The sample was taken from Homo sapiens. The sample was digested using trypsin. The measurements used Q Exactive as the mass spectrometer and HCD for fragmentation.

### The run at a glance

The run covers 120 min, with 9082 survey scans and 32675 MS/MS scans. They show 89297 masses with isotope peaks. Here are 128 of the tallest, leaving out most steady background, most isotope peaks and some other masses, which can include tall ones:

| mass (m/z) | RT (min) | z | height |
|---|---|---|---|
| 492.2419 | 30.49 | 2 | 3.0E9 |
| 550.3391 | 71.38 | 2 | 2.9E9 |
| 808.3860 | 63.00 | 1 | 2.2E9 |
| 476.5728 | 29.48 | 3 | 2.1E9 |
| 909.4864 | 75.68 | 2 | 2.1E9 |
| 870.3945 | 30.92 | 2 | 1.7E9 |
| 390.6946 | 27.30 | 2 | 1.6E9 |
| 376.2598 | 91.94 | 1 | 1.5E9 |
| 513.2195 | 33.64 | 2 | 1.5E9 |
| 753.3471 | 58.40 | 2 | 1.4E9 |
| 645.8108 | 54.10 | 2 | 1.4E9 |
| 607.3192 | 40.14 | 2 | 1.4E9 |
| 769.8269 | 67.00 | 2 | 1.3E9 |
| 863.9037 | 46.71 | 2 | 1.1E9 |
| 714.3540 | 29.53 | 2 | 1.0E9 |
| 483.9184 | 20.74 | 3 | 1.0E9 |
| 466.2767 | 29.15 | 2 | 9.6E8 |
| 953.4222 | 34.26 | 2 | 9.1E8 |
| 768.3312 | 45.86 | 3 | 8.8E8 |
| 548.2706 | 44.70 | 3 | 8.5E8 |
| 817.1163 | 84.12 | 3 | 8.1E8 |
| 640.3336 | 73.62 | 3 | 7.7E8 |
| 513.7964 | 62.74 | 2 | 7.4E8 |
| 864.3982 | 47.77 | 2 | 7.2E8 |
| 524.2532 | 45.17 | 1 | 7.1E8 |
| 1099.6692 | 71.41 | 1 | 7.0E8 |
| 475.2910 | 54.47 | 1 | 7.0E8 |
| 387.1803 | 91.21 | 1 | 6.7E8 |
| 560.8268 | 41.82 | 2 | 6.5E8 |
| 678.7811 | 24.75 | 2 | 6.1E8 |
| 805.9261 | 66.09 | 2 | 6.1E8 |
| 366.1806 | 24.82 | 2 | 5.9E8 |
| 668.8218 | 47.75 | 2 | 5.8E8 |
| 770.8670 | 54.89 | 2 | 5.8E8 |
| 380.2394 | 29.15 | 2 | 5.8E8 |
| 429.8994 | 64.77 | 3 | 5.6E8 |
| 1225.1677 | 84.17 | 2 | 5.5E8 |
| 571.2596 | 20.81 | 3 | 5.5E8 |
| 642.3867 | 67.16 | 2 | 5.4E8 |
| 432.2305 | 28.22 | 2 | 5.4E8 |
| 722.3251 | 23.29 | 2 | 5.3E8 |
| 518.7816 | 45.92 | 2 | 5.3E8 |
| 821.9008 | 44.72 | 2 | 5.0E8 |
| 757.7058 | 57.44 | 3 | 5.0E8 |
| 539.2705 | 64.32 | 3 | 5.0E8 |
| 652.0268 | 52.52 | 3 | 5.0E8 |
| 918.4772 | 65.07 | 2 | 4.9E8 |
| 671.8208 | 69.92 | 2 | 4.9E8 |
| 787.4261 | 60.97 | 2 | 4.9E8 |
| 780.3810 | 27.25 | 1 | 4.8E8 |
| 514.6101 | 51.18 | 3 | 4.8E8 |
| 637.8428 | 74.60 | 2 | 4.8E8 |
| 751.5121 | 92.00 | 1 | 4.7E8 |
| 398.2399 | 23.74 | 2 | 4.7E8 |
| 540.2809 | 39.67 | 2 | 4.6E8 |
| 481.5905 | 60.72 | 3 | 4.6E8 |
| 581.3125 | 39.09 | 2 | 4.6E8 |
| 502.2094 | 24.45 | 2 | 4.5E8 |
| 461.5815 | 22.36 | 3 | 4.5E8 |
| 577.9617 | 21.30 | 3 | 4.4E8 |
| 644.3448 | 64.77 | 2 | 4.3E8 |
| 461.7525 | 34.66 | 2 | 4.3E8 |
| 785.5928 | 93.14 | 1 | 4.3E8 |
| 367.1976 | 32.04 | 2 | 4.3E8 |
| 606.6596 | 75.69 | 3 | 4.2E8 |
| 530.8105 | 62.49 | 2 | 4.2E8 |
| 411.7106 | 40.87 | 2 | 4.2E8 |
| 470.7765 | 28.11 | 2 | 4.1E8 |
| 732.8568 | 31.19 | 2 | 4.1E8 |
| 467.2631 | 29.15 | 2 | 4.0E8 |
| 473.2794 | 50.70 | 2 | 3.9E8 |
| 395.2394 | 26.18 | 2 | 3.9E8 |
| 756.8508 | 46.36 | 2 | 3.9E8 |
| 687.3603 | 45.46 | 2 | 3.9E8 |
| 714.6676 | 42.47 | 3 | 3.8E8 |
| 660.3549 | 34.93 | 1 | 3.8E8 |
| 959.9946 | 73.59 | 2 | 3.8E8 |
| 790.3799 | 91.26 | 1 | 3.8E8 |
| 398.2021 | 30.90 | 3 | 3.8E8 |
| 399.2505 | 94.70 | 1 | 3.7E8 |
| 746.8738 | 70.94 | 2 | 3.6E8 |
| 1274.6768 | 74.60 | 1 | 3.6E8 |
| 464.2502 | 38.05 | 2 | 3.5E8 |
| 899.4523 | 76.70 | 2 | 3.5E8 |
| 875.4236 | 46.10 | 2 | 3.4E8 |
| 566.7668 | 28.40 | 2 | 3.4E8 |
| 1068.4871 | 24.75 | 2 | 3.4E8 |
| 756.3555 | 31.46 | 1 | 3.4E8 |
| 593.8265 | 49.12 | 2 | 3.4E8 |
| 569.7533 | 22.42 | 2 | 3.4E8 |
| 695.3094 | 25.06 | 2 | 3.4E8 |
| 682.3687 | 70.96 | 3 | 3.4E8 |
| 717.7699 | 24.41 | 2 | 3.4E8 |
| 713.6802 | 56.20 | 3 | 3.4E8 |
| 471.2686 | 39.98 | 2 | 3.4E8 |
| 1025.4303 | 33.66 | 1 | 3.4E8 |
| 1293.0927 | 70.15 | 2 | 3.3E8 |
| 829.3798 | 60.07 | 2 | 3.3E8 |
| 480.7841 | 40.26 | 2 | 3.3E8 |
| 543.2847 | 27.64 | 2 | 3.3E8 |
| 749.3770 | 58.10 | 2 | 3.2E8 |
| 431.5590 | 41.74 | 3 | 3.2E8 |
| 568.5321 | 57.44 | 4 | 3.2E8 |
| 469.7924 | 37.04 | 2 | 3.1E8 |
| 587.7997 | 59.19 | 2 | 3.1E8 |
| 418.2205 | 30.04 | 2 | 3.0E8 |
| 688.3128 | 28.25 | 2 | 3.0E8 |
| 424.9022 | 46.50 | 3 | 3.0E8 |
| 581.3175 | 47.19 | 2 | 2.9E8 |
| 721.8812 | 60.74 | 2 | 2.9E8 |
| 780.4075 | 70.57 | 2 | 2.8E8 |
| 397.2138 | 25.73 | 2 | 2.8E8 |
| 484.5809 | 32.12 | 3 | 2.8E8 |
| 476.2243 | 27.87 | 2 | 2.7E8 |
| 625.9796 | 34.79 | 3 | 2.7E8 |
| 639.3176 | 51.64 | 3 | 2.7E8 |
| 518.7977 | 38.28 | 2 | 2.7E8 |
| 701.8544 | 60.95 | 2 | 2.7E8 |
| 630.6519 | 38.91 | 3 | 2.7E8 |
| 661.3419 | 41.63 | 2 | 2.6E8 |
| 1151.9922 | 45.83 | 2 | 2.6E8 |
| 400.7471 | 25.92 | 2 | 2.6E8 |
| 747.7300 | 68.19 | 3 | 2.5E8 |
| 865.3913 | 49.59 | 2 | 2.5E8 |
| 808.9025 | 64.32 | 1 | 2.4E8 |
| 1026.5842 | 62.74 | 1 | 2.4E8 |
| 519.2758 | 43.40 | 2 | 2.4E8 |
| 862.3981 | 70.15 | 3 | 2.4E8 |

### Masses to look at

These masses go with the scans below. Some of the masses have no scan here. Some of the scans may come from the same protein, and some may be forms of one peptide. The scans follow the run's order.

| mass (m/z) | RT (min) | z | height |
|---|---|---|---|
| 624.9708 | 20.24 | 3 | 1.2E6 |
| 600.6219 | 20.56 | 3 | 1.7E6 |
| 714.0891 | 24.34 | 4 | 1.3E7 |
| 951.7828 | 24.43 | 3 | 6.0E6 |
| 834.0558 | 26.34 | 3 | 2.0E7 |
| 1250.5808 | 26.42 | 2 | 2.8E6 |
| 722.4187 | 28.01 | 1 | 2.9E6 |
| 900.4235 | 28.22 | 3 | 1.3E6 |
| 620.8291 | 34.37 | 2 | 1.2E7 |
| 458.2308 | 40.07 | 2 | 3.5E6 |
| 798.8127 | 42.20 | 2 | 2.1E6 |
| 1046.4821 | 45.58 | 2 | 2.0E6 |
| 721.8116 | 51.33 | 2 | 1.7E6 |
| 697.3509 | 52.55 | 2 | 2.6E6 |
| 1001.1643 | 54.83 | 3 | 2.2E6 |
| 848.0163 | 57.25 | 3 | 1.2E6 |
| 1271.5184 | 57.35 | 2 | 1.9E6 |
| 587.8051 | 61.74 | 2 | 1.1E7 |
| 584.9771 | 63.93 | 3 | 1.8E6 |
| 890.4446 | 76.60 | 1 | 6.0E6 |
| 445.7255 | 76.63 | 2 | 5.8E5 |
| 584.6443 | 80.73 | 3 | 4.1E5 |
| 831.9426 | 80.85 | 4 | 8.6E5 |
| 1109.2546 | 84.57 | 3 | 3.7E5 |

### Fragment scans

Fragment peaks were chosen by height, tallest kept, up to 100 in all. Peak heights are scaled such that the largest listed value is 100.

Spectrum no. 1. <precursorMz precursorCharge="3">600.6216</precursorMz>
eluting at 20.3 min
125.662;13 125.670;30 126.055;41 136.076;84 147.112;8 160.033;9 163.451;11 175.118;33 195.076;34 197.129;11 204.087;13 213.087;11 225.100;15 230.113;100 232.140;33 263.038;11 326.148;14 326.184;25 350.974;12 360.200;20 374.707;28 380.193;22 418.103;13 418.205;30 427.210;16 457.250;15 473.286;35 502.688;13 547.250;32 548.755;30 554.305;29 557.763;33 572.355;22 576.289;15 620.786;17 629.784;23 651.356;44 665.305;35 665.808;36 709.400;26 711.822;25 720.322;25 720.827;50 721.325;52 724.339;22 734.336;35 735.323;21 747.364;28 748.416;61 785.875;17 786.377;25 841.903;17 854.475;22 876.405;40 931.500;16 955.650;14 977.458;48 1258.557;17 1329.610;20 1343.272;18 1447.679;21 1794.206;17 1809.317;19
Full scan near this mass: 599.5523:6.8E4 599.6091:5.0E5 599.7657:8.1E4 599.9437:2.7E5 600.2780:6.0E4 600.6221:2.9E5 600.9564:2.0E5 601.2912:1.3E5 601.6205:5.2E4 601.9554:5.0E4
Peak annotations:
y1 175.118
y3 418.205
y4 547.250
y6 747.364
y7 876.405
y8 977.458
y9^2 557.763
y11 1258.557
y11^2 629.784
y12 1329.610
y12^2 665.305
y14^2 785.875
b2 230.113
y9-18^2 548.755
y11-18^2 620.786
y13-18^2 720.322
y13-17^2 720.827
b2-17 213.087
int SHT 326.148
y12^2+i 665.808
y13-17^2+i 721.325
y14^2+i 786.377
Call: TQIQAGSHTETVEQDR (prob. 0.99)

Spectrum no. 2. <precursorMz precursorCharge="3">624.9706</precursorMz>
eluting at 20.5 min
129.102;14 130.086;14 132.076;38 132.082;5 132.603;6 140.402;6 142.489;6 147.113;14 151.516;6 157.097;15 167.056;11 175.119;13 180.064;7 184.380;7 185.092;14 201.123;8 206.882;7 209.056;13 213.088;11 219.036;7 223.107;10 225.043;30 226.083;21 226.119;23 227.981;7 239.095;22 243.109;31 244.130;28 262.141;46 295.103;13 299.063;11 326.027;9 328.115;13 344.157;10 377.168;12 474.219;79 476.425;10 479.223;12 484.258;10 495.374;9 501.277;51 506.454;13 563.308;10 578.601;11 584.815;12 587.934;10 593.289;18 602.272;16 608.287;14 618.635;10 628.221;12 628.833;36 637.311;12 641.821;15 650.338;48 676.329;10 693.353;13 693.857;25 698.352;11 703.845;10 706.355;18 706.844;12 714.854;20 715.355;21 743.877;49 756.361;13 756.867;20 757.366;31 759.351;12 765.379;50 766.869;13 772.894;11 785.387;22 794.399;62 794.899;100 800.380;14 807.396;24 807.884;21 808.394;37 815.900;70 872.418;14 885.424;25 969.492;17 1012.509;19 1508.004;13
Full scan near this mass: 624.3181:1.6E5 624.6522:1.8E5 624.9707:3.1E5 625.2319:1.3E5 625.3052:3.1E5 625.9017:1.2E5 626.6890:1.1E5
Peak annotations:
y1 175.119
y4 501.277
y8 1012.509
y9^2 584.815
y10^2 650.338
y11^2 714.854
y12^2 765.379
y13^2 815.900
b2 243.109
b3 344.157
y4-17 484.258
y10-17^2 641.821
y12-17^2 756.867
y13-17^2 807.396
b2-17 226.083
y11^2+i 715.355
y12-17^2+i 757.366
Call: NQTTEMRPERQ(deam)PQTR (prob. 0.55); NQTTEMR(cit)PERQPQTR (prob. 0.25); NQTTEMRPER(cit)QPQTR (prob. 0.20)
These differ only in where the modification sits.

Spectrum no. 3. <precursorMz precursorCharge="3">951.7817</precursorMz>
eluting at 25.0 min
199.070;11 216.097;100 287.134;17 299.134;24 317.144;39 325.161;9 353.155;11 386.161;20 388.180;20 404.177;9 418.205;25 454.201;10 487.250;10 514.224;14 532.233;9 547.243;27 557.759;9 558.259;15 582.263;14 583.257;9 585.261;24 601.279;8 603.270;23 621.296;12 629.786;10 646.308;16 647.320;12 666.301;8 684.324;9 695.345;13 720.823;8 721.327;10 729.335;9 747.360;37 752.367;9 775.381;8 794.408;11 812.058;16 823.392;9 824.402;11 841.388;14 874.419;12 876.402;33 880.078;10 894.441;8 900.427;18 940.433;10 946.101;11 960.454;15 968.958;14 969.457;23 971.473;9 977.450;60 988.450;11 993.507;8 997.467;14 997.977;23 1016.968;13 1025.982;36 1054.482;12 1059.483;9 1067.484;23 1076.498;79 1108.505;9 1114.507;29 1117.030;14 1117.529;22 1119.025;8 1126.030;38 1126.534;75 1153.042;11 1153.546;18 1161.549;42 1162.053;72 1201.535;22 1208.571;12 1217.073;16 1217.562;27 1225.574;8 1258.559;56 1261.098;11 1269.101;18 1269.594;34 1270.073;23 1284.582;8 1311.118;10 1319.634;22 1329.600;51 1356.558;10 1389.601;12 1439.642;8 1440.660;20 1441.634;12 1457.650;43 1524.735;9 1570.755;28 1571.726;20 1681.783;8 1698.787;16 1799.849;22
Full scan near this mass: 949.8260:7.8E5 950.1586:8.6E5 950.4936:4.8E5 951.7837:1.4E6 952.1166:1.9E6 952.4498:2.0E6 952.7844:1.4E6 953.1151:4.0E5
Against scan 1, the neutral mass is about 1053.48 Da heavier. Recurring here: scan 1's y4, y6, y7, y8, y9^2, y11, y11^2 and y12.
Peak annotations:
y3 418.205
y4 547.243
y5 646.308
y6 747.360
y7 876.402
y8 977.450
y9 1114.507
y9^2 557.759
y10 1201.535
y10^2 601.279
y11 1258.559
y11^2 629.786
y12 1329.600
y13 1457.650
y13^2 729.335
y14 1570.755
y15 1698.787
y16 1799.849
y16^2 900.427
y17^2 968.958
y18^2 997.467
y19^2 1025.982
y20^2 1076.498
y21^2 1126.030
y22^2 1161.549
y23^2 1225.574
y24^2 1269.101
y25^2 1319.634
y25^3 880.078
b2 216.097
b3 317.144
b4 404.177
b5 532.233
b6 603.270
b11 1054.482
b15 1524.735
y13-18 1439.642
y13-17^2 720.823
y15-17 1681.783
y15-17^2 841.388
y17-17^2 960.454
y18-18^2 988.450
y19-18^2 1016.968
y20-18^2 1067.484
y21-18^2 1117.030
y21-17^2 1117.529
y22-17^2 1153.042
y23-17^2 1217.073
y25-17^2 1311.118
b2-17 199.070
b3-18 299.134
b4-18 386.161
b5-18 514.224
b6-18 585.261
b7-18 684.324
prec-17^3 946.101
int SQA 287.134
int TGGH 353.155
int TSQA 388.180
y13-17^2+i 721.327
y17^2+i 969.457
y18^2+i 997.977
y21^2+i 1126.534
y22-17^2+i 1153.546
y22^2+i 1162.053
y24^2+i 1269.594
Call: SQTSQAVTGGHTQIQAGSHTETVEQDR (prob. 0.99)

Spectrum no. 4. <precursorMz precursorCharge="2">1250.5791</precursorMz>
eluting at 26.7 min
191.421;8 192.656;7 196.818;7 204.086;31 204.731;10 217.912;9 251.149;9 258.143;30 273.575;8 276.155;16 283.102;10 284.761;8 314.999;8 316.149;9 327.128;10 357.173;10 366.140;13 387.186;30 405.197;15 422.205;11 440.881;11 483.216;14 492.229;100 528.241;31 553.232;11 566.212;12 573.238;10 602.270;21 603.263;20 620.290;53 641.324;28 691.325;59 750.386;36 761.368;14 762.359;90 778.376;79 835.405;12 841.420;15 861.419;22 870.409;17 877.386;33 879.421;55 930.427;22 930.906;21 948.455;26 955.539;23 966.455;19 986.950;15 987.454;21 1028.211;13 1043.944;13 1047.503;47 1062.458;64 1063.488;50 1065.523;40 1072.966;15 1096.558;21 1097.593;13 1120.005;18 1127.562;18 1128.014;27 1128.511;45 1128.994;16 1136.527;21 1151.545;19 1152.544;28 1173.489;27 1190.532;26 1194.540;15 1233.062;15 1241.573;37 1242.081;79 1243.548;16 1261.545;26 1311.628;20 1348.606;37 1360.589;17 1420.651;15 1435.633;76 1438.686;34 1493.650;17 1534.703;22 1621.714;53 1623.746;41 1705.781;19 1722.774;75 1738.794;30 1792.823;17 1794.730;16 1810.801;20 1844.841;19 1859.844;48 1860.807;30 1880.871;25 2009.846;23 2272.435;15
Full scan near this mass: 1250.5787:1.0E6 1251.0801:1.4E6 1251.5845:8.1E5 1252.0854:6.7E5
Peak annotations:
y2 276.155
y3 405.197
y4 492.229
y5 620.290
y6 691.325
y7 762.359
y8 877.386
y10 1062.458
y11 1190.532
y12 1261.545
y13 1348.606
y14 1435.633
y15 1534.703
y16 1621.714
y17 1722.774
y18 1859.844
y18^2 930.427
y19^2 986.950
y22^2 1136.527
b3 357.173
b5 528.241
b6 641.324
b7 778.376
b8 879.421
b9 966.455
b10 1065.523
b11 1152.544
b14 1438.686
b16 1623.746
b17 1738.794
b19 1880.871
y2-18 258.143
y3-18 387.186
y5-18 602.270
y5-17 603.263
y9-18 987.454
y11-17 1173.489
y12-18 1243.548
y17-17 1705.781
y21-18^2 1063.488
y22-17^2 1128.014
b7-17 761.368
b8-18 861.419
b9-18 948.455
b10-18 1047.503
b18-17 1792.823
a7 750.386
prec-18^2 1241.573
prec-17^2 1242.081
int LH 251.149
y22-17^2+i 1128.511
Call: LDQGNLHTSVSSAQGQDAAQSEEK (prob. 0.99)

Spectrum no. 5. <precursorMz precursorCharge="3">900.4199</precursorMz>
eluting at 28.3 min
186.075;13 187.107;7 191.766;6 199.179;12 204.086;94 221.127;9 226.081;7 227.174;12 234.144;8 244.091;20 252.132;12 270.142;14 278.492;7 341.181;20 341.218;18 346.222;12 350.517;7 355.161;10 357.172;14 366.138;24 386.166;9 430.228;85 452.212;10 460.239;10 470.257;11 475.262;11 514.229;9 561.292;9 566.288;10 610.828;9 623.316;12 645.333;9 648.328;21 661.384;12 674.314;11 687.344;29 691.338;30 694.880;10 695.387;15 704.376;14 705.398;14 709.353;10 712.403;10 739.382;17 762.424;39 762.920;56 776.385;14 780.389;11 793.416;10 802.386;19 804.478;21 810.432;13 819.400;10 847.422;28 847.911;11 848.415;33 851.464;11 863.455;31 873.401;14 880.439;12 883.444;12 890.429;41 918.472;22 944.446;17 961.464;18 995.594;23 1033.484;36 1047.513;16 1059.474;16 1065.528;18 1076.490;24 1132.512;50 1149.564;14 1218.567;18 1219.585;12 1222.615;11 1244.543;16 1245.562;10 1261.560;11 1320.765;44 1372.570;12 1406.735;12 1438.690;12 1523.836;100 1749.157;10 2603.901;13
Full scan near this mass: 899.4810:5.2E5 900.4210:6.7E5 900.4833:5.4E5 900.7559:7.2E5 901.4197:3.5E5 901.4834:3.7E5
Peak annotations:
y2 346.222
y3 475.262
y5 691.338
y6 819.400
y7 890.429
y8 961.464
y9 1076.490
y11 1261.560
b3 357.172
b10 1065.528
b14 1438.690
y5-17 674.314
y7-17 873.401
y8-17 944.446
y9-17 1059.474
y11-17 1244.543
b6-18 623.316
b10-18 1047.513
Call: LDQGNLHTSVSSAQGQDAAQSEEK(carb)R (prob. 0.40); something else (prob. 0.60)

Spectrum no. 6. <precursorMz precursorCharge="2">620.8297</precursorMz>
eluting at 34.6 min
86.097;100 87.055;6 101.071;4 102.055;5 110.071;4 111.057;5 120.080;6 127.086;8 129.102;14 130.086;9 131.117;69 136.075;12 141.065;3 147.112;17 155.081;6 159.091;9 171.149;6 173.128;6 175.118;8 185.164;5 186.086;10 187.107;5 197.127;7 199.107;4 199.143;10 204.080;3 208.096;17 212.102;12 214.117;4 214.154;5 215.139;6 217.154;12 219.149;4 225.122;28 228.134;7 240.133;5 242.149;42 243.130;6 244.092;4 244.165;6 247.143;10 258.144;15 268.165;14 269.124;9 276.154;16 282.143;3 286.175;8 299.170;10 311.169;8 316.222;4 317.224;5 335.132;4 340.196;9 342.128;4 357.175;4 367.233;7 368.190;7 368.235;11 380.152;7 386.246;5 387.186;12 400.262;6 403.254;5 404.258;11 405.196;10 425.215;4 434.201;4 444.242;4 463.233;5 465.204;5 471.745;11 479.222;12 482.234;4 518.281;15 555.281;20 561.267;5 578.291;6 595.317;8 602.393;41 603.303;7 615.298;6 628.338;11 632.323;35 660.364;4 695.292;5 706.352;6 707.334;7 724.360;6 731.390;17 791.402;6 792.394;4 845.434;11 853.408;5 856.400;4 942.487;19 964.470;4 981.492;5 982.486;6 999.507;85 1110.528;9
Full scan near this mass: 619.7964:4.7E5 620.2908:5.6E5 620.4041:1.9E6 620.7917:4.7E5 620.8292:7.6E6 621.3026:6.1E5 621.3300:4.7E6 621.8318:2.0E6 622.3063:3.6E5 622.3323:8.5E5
Peak annotations:
y1 147.112
y2 276.154
y3 405.196
y4 518.281
y5 632.323
y6 731.390
y7 845.434
y8 942.487
y8^2 471.745
y9 999.507
b2 242.149
b3 299.170
y1-18 129.102
y1-17 130.086
y2-18 258.144
y3-18 387.186
y5-17 615.298
y8-17^2 463.233
y9-18 981.492
y9-17 982.486
y10-17 1110.528
y10-18^2 555.281
b2-17 225.122
b3-17 282.143
b7-17 706.352
a2 214.154
int GP-28 127.086
int GP 155.081
int QG 186.086
int PN 212.102
int NV 214.117
int NL 228.134
int GPN 269.124
int PNV 311.169
int NLE 357.175
int GPNV 368.190
int PNVN 425.215
L/I immonium 86.097
N immonium 87.055
Q immonium 101.071
E immonium 102.055
Call: LQGPNVNLEEK (prob. 0.99)

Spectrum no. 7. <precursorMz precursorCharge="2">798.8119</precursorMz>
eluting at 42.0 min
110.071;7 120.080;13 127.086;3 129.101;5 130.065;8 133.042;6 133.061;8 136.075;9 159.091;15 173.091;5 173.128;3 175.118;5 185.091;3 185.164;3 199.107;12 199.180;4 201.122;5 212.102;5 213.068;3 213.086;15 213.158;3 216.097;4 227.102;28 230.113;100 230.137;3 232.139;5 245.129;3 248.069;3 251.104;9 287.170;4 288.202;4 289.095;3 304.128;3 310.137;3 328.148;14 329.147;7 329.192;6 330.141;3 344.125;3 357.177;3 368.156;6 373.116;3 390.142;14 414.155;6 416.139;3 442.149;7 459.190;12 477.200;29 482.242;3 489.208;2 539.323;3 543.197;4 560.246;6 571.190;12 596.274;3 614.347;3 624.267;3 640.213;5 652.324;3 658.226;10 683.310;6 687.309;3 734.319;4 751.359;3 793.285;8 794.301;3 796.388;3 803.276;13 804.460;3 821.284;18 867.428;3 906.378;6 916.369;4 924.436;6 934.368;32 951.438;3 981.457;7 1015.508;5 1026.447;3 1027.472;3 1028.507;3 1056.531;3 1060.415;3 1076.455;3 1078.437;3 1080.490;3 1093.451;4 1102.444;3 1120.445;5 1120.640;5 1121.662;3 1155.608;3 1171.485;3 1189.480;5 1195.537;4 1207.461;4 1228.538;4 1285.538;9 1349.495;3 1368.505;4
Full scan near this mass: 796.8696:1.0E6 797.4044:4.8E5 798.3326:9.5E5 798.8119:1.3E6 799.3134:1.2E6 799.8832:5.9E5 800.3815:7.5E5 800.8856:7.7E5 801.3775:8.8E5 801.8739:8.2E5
Peak annotations:
y1 133.061
y2 230.113
y3 390.142
b2 248.069
b4 442.149
b5 571.190
b6 658.226
b7 821.284
b8 934.368
b9 1120.445
y2-18 212.102
y2-17 213.086
y3-17 373.116
b6-18 640.213
b7-18 803.276
b9-18 1102.444
b11-18 1349.495
a1 133.042
a4 414.155
a5 543.197
a7 793.285
a8 906.378
H immonium 110.071
Y immonium 136.075
W immonium 159.091
Call: C(cam)SGHESYLWSC(cam)PN (prob. 0.99)

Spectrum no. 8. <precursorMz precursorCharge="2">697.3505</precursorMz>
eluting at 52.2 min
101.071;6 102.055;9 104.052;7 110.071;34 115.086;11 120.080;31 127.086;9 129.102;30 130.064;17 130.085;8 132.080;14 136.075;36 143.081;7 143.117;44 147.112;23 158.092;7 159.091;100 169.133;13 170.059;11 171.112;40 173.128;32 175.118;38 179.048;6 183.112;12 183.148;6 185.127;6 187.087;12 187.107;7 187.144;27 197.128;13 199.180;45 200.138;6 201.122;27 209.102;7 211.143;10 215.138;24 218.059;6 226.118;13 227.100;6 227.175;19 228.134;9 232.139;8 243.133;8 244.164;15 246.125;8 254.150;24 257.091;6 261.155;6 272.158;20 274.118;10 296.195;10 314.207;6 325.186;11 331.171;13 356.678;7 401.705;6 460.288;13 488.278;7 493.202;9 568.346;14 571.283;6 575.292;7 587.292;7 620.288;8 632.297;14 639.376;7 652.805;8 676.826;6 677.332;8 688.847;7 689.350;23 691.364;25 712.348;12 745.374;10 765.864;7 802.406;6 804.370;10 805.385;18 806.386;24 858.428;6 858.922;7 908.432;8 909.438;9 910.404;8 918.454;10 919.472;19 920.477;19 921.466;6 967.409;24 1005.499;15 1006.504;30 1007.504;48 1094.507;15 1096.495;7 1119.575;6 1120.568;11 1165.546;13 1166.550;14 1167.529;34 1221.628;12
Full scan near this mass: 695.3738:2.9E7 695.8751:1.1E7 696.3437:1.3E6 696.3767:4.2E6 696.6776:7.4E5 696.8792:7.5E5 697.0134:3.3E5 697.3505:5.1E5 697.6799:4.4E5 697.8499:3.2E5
Peak annotations:
y1 175.118
y5 632.297
y8 967.409
y10 1167.529
b2 227.175
b3 314.207
y1-17 158.092
b3-18 296.195
a2 199.180
E immonium 102.055
Y immonium 136.075
Call: LISLGYDVENDR (prob. 0.85); something else (prob. 0.15)

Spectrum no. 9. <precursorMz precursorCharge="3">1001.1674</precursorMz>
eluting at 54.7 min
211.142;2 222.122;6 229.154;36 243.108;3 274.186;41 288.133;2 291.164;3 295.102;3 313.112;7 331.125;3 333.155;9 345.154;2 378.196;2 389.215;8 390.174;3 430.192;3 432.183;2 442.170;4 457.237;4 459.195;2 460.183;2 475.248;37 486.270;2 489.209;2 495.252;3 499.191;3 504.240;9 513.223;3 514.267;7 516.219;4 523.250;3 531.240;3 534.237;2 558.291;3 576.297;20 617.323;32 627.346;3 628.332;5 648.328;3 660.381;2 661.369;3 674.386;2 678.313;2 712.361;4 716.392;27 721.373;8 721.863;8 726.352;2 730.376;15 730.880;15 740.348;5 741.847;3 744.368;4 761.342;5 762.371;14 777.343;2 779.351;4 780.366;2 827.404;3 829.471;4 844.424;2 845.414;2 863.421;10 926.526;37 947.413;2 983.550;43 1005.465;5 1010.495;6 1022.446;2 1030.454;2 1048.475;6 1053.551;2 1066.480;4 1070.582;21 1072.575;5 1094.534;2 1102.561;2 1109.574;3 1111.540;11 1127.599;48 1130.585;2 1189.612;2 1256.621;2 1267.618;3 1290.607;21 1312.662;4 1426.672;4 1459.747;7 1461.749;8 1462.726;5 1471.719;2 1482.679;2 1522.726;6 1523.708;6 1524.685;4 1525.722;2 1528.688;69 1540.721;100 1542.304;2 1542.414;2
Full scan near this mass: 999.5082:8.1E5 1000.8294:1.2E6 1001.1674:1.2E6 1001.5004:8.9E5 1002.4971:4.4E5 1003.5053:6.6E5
Peak annotations:
y2 274.186
y3 389.215
y4 504.240
y5 617.323
y6 716.392
y7 829.471
y8 926.526
y9 983.550
y10 1070.582
y11 1127.599
y12^2 628.332
y14 1459.747
y14^2 730.376
b5 459.195
y10-17 1053.551
y13-17^2 648.328
y14-18^2 721.373
y14-17^2 721.863
b5-17 442.170
b10-17 1030.454
int GNA 243.108
int FGQ 333.155
int FGQG 390.174
y14^2+i 730.880
Call: QLGCGWAM(ox)LAPGNARFGQGSGPIVLDDVR (prob. 0.95)

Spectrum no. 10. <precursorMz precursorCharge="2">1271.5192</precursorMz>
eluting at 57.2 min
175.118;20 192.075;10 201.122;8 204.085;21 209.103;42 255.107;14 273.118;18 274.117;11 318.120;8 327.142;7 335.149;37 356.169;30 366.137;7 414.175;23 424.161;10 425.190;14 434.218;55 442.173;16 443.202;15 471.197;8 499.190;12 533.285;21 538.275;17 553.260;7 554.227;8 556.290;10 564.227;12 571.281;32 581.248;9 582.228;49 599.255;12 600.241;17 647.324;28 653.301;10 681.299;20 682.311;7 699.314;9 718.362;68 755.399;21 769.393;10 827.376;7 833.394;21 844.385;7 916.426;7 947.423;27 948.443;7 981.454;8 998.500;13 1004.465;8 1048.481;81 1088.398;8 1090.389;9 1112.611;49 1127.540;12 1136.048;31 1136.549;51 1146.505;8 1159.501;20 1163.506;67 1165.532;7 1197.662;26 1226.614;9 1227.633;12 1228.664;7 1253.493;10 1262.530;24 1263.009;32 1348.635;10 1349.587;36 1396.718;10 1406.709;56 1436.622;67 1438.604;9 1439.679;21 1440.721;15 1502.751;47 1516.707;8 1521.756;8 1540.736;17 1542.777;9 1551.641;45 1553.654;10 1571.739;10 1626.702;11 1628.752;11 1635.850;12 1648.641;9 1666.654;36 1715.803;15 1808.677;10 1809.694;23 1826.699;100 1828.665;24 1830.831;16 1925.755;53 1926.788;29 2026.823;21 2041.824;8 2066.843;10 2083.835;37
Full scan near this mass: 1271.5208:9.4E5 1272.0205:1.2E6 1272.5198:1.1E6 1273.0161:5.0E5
Peak annotations:
y1 175.118
y2 335.149
y3 434.218
y4 533.285
y5 647.324
y6 718.362
y7 833.394
y8 947.423
y9 1048.481
y10 1163.506
y11 1349.587
y12 1436.622
y13 1551.641
y14 1666.654
y15 1826.699
y16 1925.755
y17 2026.823
y18 2083.835
b3 273.118
y2-17 318.120
y14-18 1648.641
y15-18 1808.677
y15-17 1809.694
b3-18 255.107
b4-17 442.173
b5-17 499.190
b6-18 599.255
b6-17 600.241
b7-17 699.314
b10-18 1088.398
prec-17^2 1263.009
int TV 201.122
int SW 274.117
Call: QGSWGTVC(cam)DDSWDTNDANVVC(cam)R (prob. 0.99)

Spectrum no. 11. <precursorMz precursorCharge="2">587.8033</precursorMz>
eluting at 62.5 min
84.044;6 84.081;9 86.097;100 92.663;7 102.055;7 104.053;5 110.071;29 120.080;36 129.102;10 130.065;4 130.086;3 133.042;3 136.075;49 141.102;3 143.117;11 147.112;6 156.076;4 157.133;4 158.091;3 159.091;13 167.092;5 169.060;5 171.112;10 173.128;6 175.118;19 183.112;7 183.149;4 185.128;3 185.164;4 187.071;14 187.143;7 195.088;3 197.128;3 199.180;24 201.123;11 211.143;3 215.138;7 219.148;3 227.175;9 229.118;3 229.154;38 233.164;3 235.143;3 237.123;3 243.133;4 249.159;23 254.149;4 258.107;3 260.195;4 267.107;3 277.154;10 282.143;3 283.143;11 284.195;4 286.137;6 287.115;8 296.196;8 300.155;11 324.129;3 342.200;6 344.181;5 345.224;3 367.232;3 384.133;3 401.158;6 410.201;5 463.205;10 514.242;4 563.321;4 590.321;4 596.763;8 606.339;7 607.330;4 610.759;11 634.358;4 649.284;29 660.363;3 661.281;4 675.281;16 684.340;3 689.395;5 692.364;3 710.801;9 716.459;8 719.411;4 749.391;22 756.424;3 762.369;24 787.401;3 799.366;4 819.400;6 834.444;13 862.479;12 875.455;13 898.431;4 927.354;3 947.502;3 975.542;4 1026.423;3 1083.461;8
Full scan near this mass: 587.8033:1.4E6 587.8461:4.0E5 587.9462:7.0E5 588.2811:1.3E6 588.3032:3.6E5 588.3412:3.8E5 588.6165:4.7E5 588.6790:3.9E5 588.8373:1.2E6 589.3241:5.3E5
Peak annotations:
y1 175.118
y3 463.205
y4 649.284
y5 762.369
y6 875.455
b2 187.071
b3 300.155
y1-17 158.091
b2-18 169.060
b3-18 282.143
a1 102.055
int GLL 284.195
E-18 immonium 84.044
L/I immonium 86.097
C(cam) immonium 133.042
W immonium 159.091
Call: EGLLLWC(cam)QR (prob. 0.99)

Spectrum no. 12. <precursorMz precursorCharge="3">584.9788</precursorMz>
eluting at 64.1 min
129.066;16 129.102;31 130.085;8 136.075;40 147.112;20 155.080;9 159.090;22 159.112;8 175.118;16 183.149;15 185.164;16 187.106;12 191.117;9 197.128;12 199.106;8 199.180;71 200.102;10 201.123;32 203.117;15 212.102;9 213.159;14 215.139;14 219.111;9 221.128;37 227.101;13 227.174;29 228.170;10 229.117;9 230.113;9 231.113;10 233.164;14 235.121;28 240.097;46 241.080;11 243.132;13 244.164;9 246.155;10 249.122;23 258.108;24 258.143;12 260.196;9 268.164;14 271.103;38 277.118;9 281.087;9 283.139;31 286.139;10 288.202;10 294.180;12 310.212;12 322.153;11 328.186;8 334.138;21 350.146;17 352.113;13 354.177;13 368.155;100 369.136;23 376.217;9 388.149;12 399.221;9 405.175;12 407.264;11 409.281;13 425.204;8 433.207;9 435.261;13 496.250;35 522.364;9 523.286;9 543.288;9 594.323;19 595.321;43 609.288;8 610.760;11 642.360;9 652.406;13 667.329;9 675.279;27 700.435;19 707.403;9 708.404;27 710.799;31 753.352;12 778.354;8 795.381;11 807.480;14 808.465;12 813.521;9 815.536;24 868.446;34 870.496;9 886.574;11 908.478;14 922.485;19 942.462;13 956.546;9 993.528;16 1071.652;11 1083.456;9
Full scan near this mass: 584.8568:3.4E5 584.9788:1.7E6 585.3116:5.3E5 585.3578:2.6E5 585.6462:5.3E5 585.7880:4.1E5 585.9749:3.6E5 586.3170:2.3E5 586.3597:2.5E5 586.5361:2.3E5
Peak annotations:
y2 271.103
y3 368.155
y4 496.250
y5 595.321
y6 708.404
y7 807.480
y8 922.485
y9 993.528
b2 227.174
y3-18 350.146
a2 199.180
int ADV 286.139
int DVI 328.186
int FAD 334.138
int ADVI 399.221
int QEF 405.175
int FADV 433.207
Call: LLEQEFADVIVKPHD (prob. 0.99)

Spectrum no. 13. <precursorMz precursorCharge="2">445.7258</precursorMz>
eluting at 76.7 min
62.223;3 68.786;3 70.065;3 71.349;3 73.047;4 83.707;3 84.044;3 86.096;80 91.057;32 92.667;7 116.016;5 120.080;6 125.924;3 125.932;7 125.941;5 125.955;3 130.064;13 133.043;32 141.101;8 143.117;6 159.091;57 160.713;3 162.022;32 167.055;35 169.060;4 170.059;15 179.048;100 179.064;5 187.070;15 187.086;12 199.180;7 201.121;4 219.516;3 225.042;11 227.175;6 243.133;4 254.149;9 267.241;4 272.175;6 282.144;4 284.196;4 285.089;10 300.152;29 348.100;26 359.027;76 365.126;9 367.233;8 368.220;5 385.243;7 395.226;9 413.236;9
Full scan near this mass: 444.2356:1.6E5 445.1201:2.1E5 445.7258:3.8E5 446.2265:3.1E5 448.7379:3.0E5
Compared with scan 11, this peptide measures about 284.16 Da lighter. The peaks in common include scan 11's b2 and b3. Shifted by that mass: scan 11's y3 to 179.048 (y1 here), y4 to 365.126 (y2 here).
Peak annotations:
y1 179.048
y2 365.126
b2 187.070
b3 300.152
b4 413.236
b2-18 169.060
b3-18 282.144
b4-18 395.226
a4 385.243
int LL-28 199.180
int LL 227.175
int GLL 284.196
E-18 immonium 84.044
L/I immonium 86.096
C(cam) immonium 133.043
W immonium 159.091
Call: EGLLLWC(cam) (prob. 0.95)

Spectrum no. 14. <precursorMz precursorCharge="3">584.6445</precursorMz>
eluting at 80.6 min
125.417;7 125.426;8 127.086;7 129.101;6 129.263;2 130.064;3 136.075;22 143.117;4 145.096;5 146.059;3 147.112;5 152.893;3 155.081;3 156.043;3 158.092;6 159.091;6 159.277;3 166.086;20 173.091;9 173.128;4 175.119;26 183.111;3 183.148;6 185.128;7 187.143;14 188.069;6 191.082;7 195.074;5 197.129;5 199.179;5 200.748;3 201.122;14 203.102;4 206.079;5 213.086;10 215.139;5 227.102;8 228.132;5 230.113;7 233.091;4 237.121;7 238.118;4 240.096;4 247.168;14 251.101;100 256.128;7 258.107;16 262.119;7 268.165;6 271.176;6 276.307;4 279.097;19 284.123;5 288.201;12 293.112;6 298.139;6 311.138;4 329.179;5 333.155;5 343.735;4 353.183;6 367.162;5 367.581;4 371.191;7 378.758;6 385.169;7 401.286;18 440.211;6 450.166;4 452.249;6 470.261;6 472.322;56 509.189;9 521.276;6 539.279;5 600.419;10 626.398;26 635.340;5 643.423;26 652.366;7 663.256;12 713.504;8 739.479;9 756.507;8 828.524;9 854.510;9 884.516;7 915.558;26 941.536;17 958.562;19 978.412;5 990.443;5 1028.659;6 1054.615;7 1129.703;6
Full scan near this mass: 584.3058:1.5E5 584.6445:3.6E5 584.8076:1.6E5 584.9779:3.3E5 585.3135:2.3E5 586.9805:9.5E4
Peak annotations: no assignments
Call: unknown

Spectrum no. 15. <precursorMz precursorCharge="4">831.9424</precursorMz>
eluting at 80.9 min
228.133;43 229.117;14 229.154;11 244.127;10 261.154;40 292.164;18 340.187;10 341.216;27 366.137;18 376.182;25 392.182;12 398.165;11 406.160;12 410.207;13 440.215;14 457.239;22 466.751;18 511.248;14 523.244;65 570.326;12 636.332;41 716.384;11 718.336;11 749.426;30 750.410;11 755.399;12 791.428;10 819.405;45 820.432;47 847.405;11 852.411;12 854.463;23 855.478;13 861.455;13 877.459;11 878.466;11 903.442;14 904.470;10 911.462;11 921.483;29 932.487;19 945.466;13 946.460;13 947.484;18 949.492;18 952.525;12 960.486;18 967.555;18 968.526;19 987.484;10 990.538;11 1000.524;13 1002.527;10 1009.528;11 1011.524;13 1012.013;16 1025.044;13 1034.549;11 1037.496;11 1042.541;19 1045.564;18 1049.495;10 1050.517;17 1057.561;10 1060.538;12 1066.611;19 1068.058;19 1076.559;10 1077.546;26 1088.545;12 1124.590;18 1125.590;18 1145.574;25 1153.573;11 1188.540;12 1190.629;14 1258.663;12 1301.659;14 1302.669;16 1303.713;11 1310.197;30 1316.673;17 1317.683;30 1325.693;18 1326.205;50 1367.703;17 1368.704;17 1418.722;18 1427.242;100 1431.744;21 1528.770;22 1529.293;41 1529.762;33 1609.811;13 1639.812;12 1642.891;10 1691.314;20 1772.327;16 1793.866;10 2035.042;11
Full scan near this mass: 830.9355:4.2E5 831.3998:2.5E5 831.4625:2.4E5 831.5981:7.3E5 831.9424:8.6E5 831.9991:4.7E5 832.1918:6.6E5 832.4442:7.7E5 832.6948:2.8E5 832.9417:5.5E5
Peak annotations:
y2 261.154
y3 376.182
y4 523.244
y5 636.332
y6 749.426
y8 949.492
y9 1077.546
y10 1190.629
y11 1303.713
y12^2 716.384
y22^2 1310.197
b10 1145.574
b11 1258.663
b16^2 947.484
b17^2 1011.524
b18^2 1068.058
b19^2 1124.590
y2-17 244.127
y8-17 932.487
y9-17 1060.538
y15-17^2 904.470
y17-18^2 1025.044
y22-17^2 1301.659
b17-18^2 1002.527
int PNLD 440.215
Call: SIVDYKPNLDLLEQQHQLIQEALIFDNK (prob. 0.90)

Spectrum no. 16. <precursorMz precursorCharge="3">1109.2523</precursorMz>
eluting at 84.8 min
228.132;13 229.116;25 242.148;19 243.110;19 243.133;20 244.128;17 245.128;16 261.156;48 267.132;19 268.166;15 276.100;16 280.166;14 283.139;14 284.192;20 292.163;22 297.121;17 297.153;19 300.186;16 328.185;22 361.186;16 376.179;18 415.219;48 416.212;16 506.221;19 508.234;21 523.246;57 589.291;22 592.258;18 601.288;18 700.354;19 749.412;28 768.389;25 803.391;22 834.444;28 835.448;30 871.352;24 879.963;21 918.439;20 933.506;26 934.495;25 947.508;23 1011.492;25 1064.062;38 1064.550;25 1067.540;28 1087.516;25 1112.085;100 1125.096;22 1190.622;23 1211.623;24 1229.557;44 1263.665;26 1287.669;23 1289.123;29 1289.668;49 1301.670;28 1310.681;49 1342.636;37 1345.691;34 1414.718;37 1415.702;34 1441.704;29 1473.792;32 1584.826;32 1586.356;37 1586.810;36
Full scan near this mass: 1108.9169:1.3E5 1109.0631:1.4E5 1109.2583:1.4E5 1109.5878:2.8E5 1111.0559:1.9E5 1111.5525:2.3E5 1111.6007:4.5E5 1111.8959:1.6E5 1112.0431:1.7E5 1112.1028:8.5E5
Compared with scan 15, this peptide measures about 0.99 Da heavier. Recurring here: that scan's y2, y3, y4, y6 and y10. Moved by the same mass, divided by the ion's charge: that scan's b19^2 to 1125.096, y22^2 to 1310.681.
Peak annotations:
y2 261.156
y3 376.179
y4 523.246
y6 749.412
y10 1190.622
y22^2 1310.681
b3 300.186
b4 415.219
b8 918.439
b19^2 1125.096
b23^2 1345.691
y2-17 244.128
y4-17 506.221
y12-17 1414.718
y22-18^2 1301.670
int IVD 328.185
Call: SIVDYKPN(deam)LDLLEQQHQLIQEALIFDNK (prob. 0.70); SIVDYKPNLDLLEQQ(deam)HQLIQEALIFDNK (prob. 0.05); SIVDYKPNLDLLEQQHQ(deam)LIQEALIFDNK (prob. 0.05); SIVDYKPNLDLLEQ(deam)QHQLIQEALIFDNK (prob. 0.05); something else (prob. 0.15)
These differ only in where the modification sits.

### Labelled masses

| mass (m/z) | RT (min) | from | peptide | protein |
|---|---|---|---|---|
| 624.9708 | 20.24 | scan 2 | NQTTEMRPERQ(deam)PQTR (site uncertain) | CRNN |
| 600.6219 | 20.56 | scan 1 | TQIQAGSHTETVEQDR | CRNN |
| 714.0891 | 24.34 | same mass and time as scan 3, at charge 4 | SQTSQAVTGGHTQIQAGSHTETVEQDR | CRNN |
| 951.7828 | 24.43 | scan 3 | SQTSQAVTGGHTQIQAGSHTETVEQDR | CRNN |
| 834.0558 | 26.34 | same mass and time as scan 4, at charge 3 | LDQGNLHTSVSSAQGQDAAQSEEK | CRNN |
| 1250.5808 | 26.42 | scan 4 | LDQGNLHTSVSSAQGQDAAQSEEK | CRNN |
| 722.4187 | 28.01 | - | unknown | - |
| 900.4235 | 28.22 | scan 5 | LDQGNLHTSVSSAQGQDAAQSEEK(carb)R (only a guess) | CRNN, if the peptide is right |
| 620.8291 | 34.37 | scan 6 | LQGPNVNLEEK | IL1RN |
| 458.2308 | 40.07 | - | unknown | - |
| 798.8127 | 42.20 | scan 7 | C(cam)SGHESYLWSC(cam)PN | DMBT1 |
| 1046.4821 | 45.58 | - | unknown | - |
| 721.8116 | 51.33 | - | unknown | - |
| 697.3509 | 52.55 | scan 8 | LISLGYDVENDR | ACTN4 |
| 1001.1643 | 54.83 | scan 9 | QLGCGWAM(ox)LAPGNARFGQGSGPIVLDDVR | DMBT1 |
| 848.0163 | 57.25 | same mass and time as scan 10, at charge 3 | QGSWGTVC(cam)DDSWDTNDANVVC(cam)R | DMBT1 |
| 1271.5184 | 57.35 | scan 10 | QGSWGTVC(cam)DDSWDTNDANVVC(cam)R | DMBT1 |
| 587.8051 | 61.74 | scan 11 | EGLLLWC(cam)QR | ACTN4 (or a close relative) |
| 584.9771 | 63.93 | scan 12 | LLEQEFADVIVKPHD | CRNN |
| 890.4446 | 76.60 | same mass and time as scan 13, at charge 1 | EGLLLWC(cam) | ACTN4 (or a close relative) |
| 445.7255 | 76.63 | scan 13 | EGLLLWC(cam) | ACTN4 (or a close relative) |
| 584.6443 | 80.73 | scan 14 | unknown | - |
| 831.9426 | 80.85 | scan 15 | SIVDYKPNLDLLEQQHQLIQEALIFDNK | ACTN4 |
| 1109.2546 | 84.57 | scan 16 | SIVDYKPN(deam)LDLLEQQHQLIQEALIFDNK (site uncertain) | ACTN4 |

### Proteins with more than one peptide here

- Scans 1, 2, 3, 4 and 12: 5 peptides of Cornulin (CRNN, Q9UBG3). These scans cover residues 36-50, 201-215, 336-362 and 455-478 of its 495 residues. Scan 5 may belong here too.
- Scans 7, 9 and 10: 3 peptides of Scavenger receptor cysteine-rich domain-containing protein DMBT1 (DMBT1, Q9UGM3). These scans cover residues 534-562, 671-683 and 1011-1032 of its 2413 residues.
- Scans 8, 11, 13, 15 and 16: 4 peptides of Alpha-actinin-4 (ACTN4, O43707). These scans cover residues 167-175, 696-723 and 794-805 of its 911 residues. 2 of the peptides could also come from a close relative.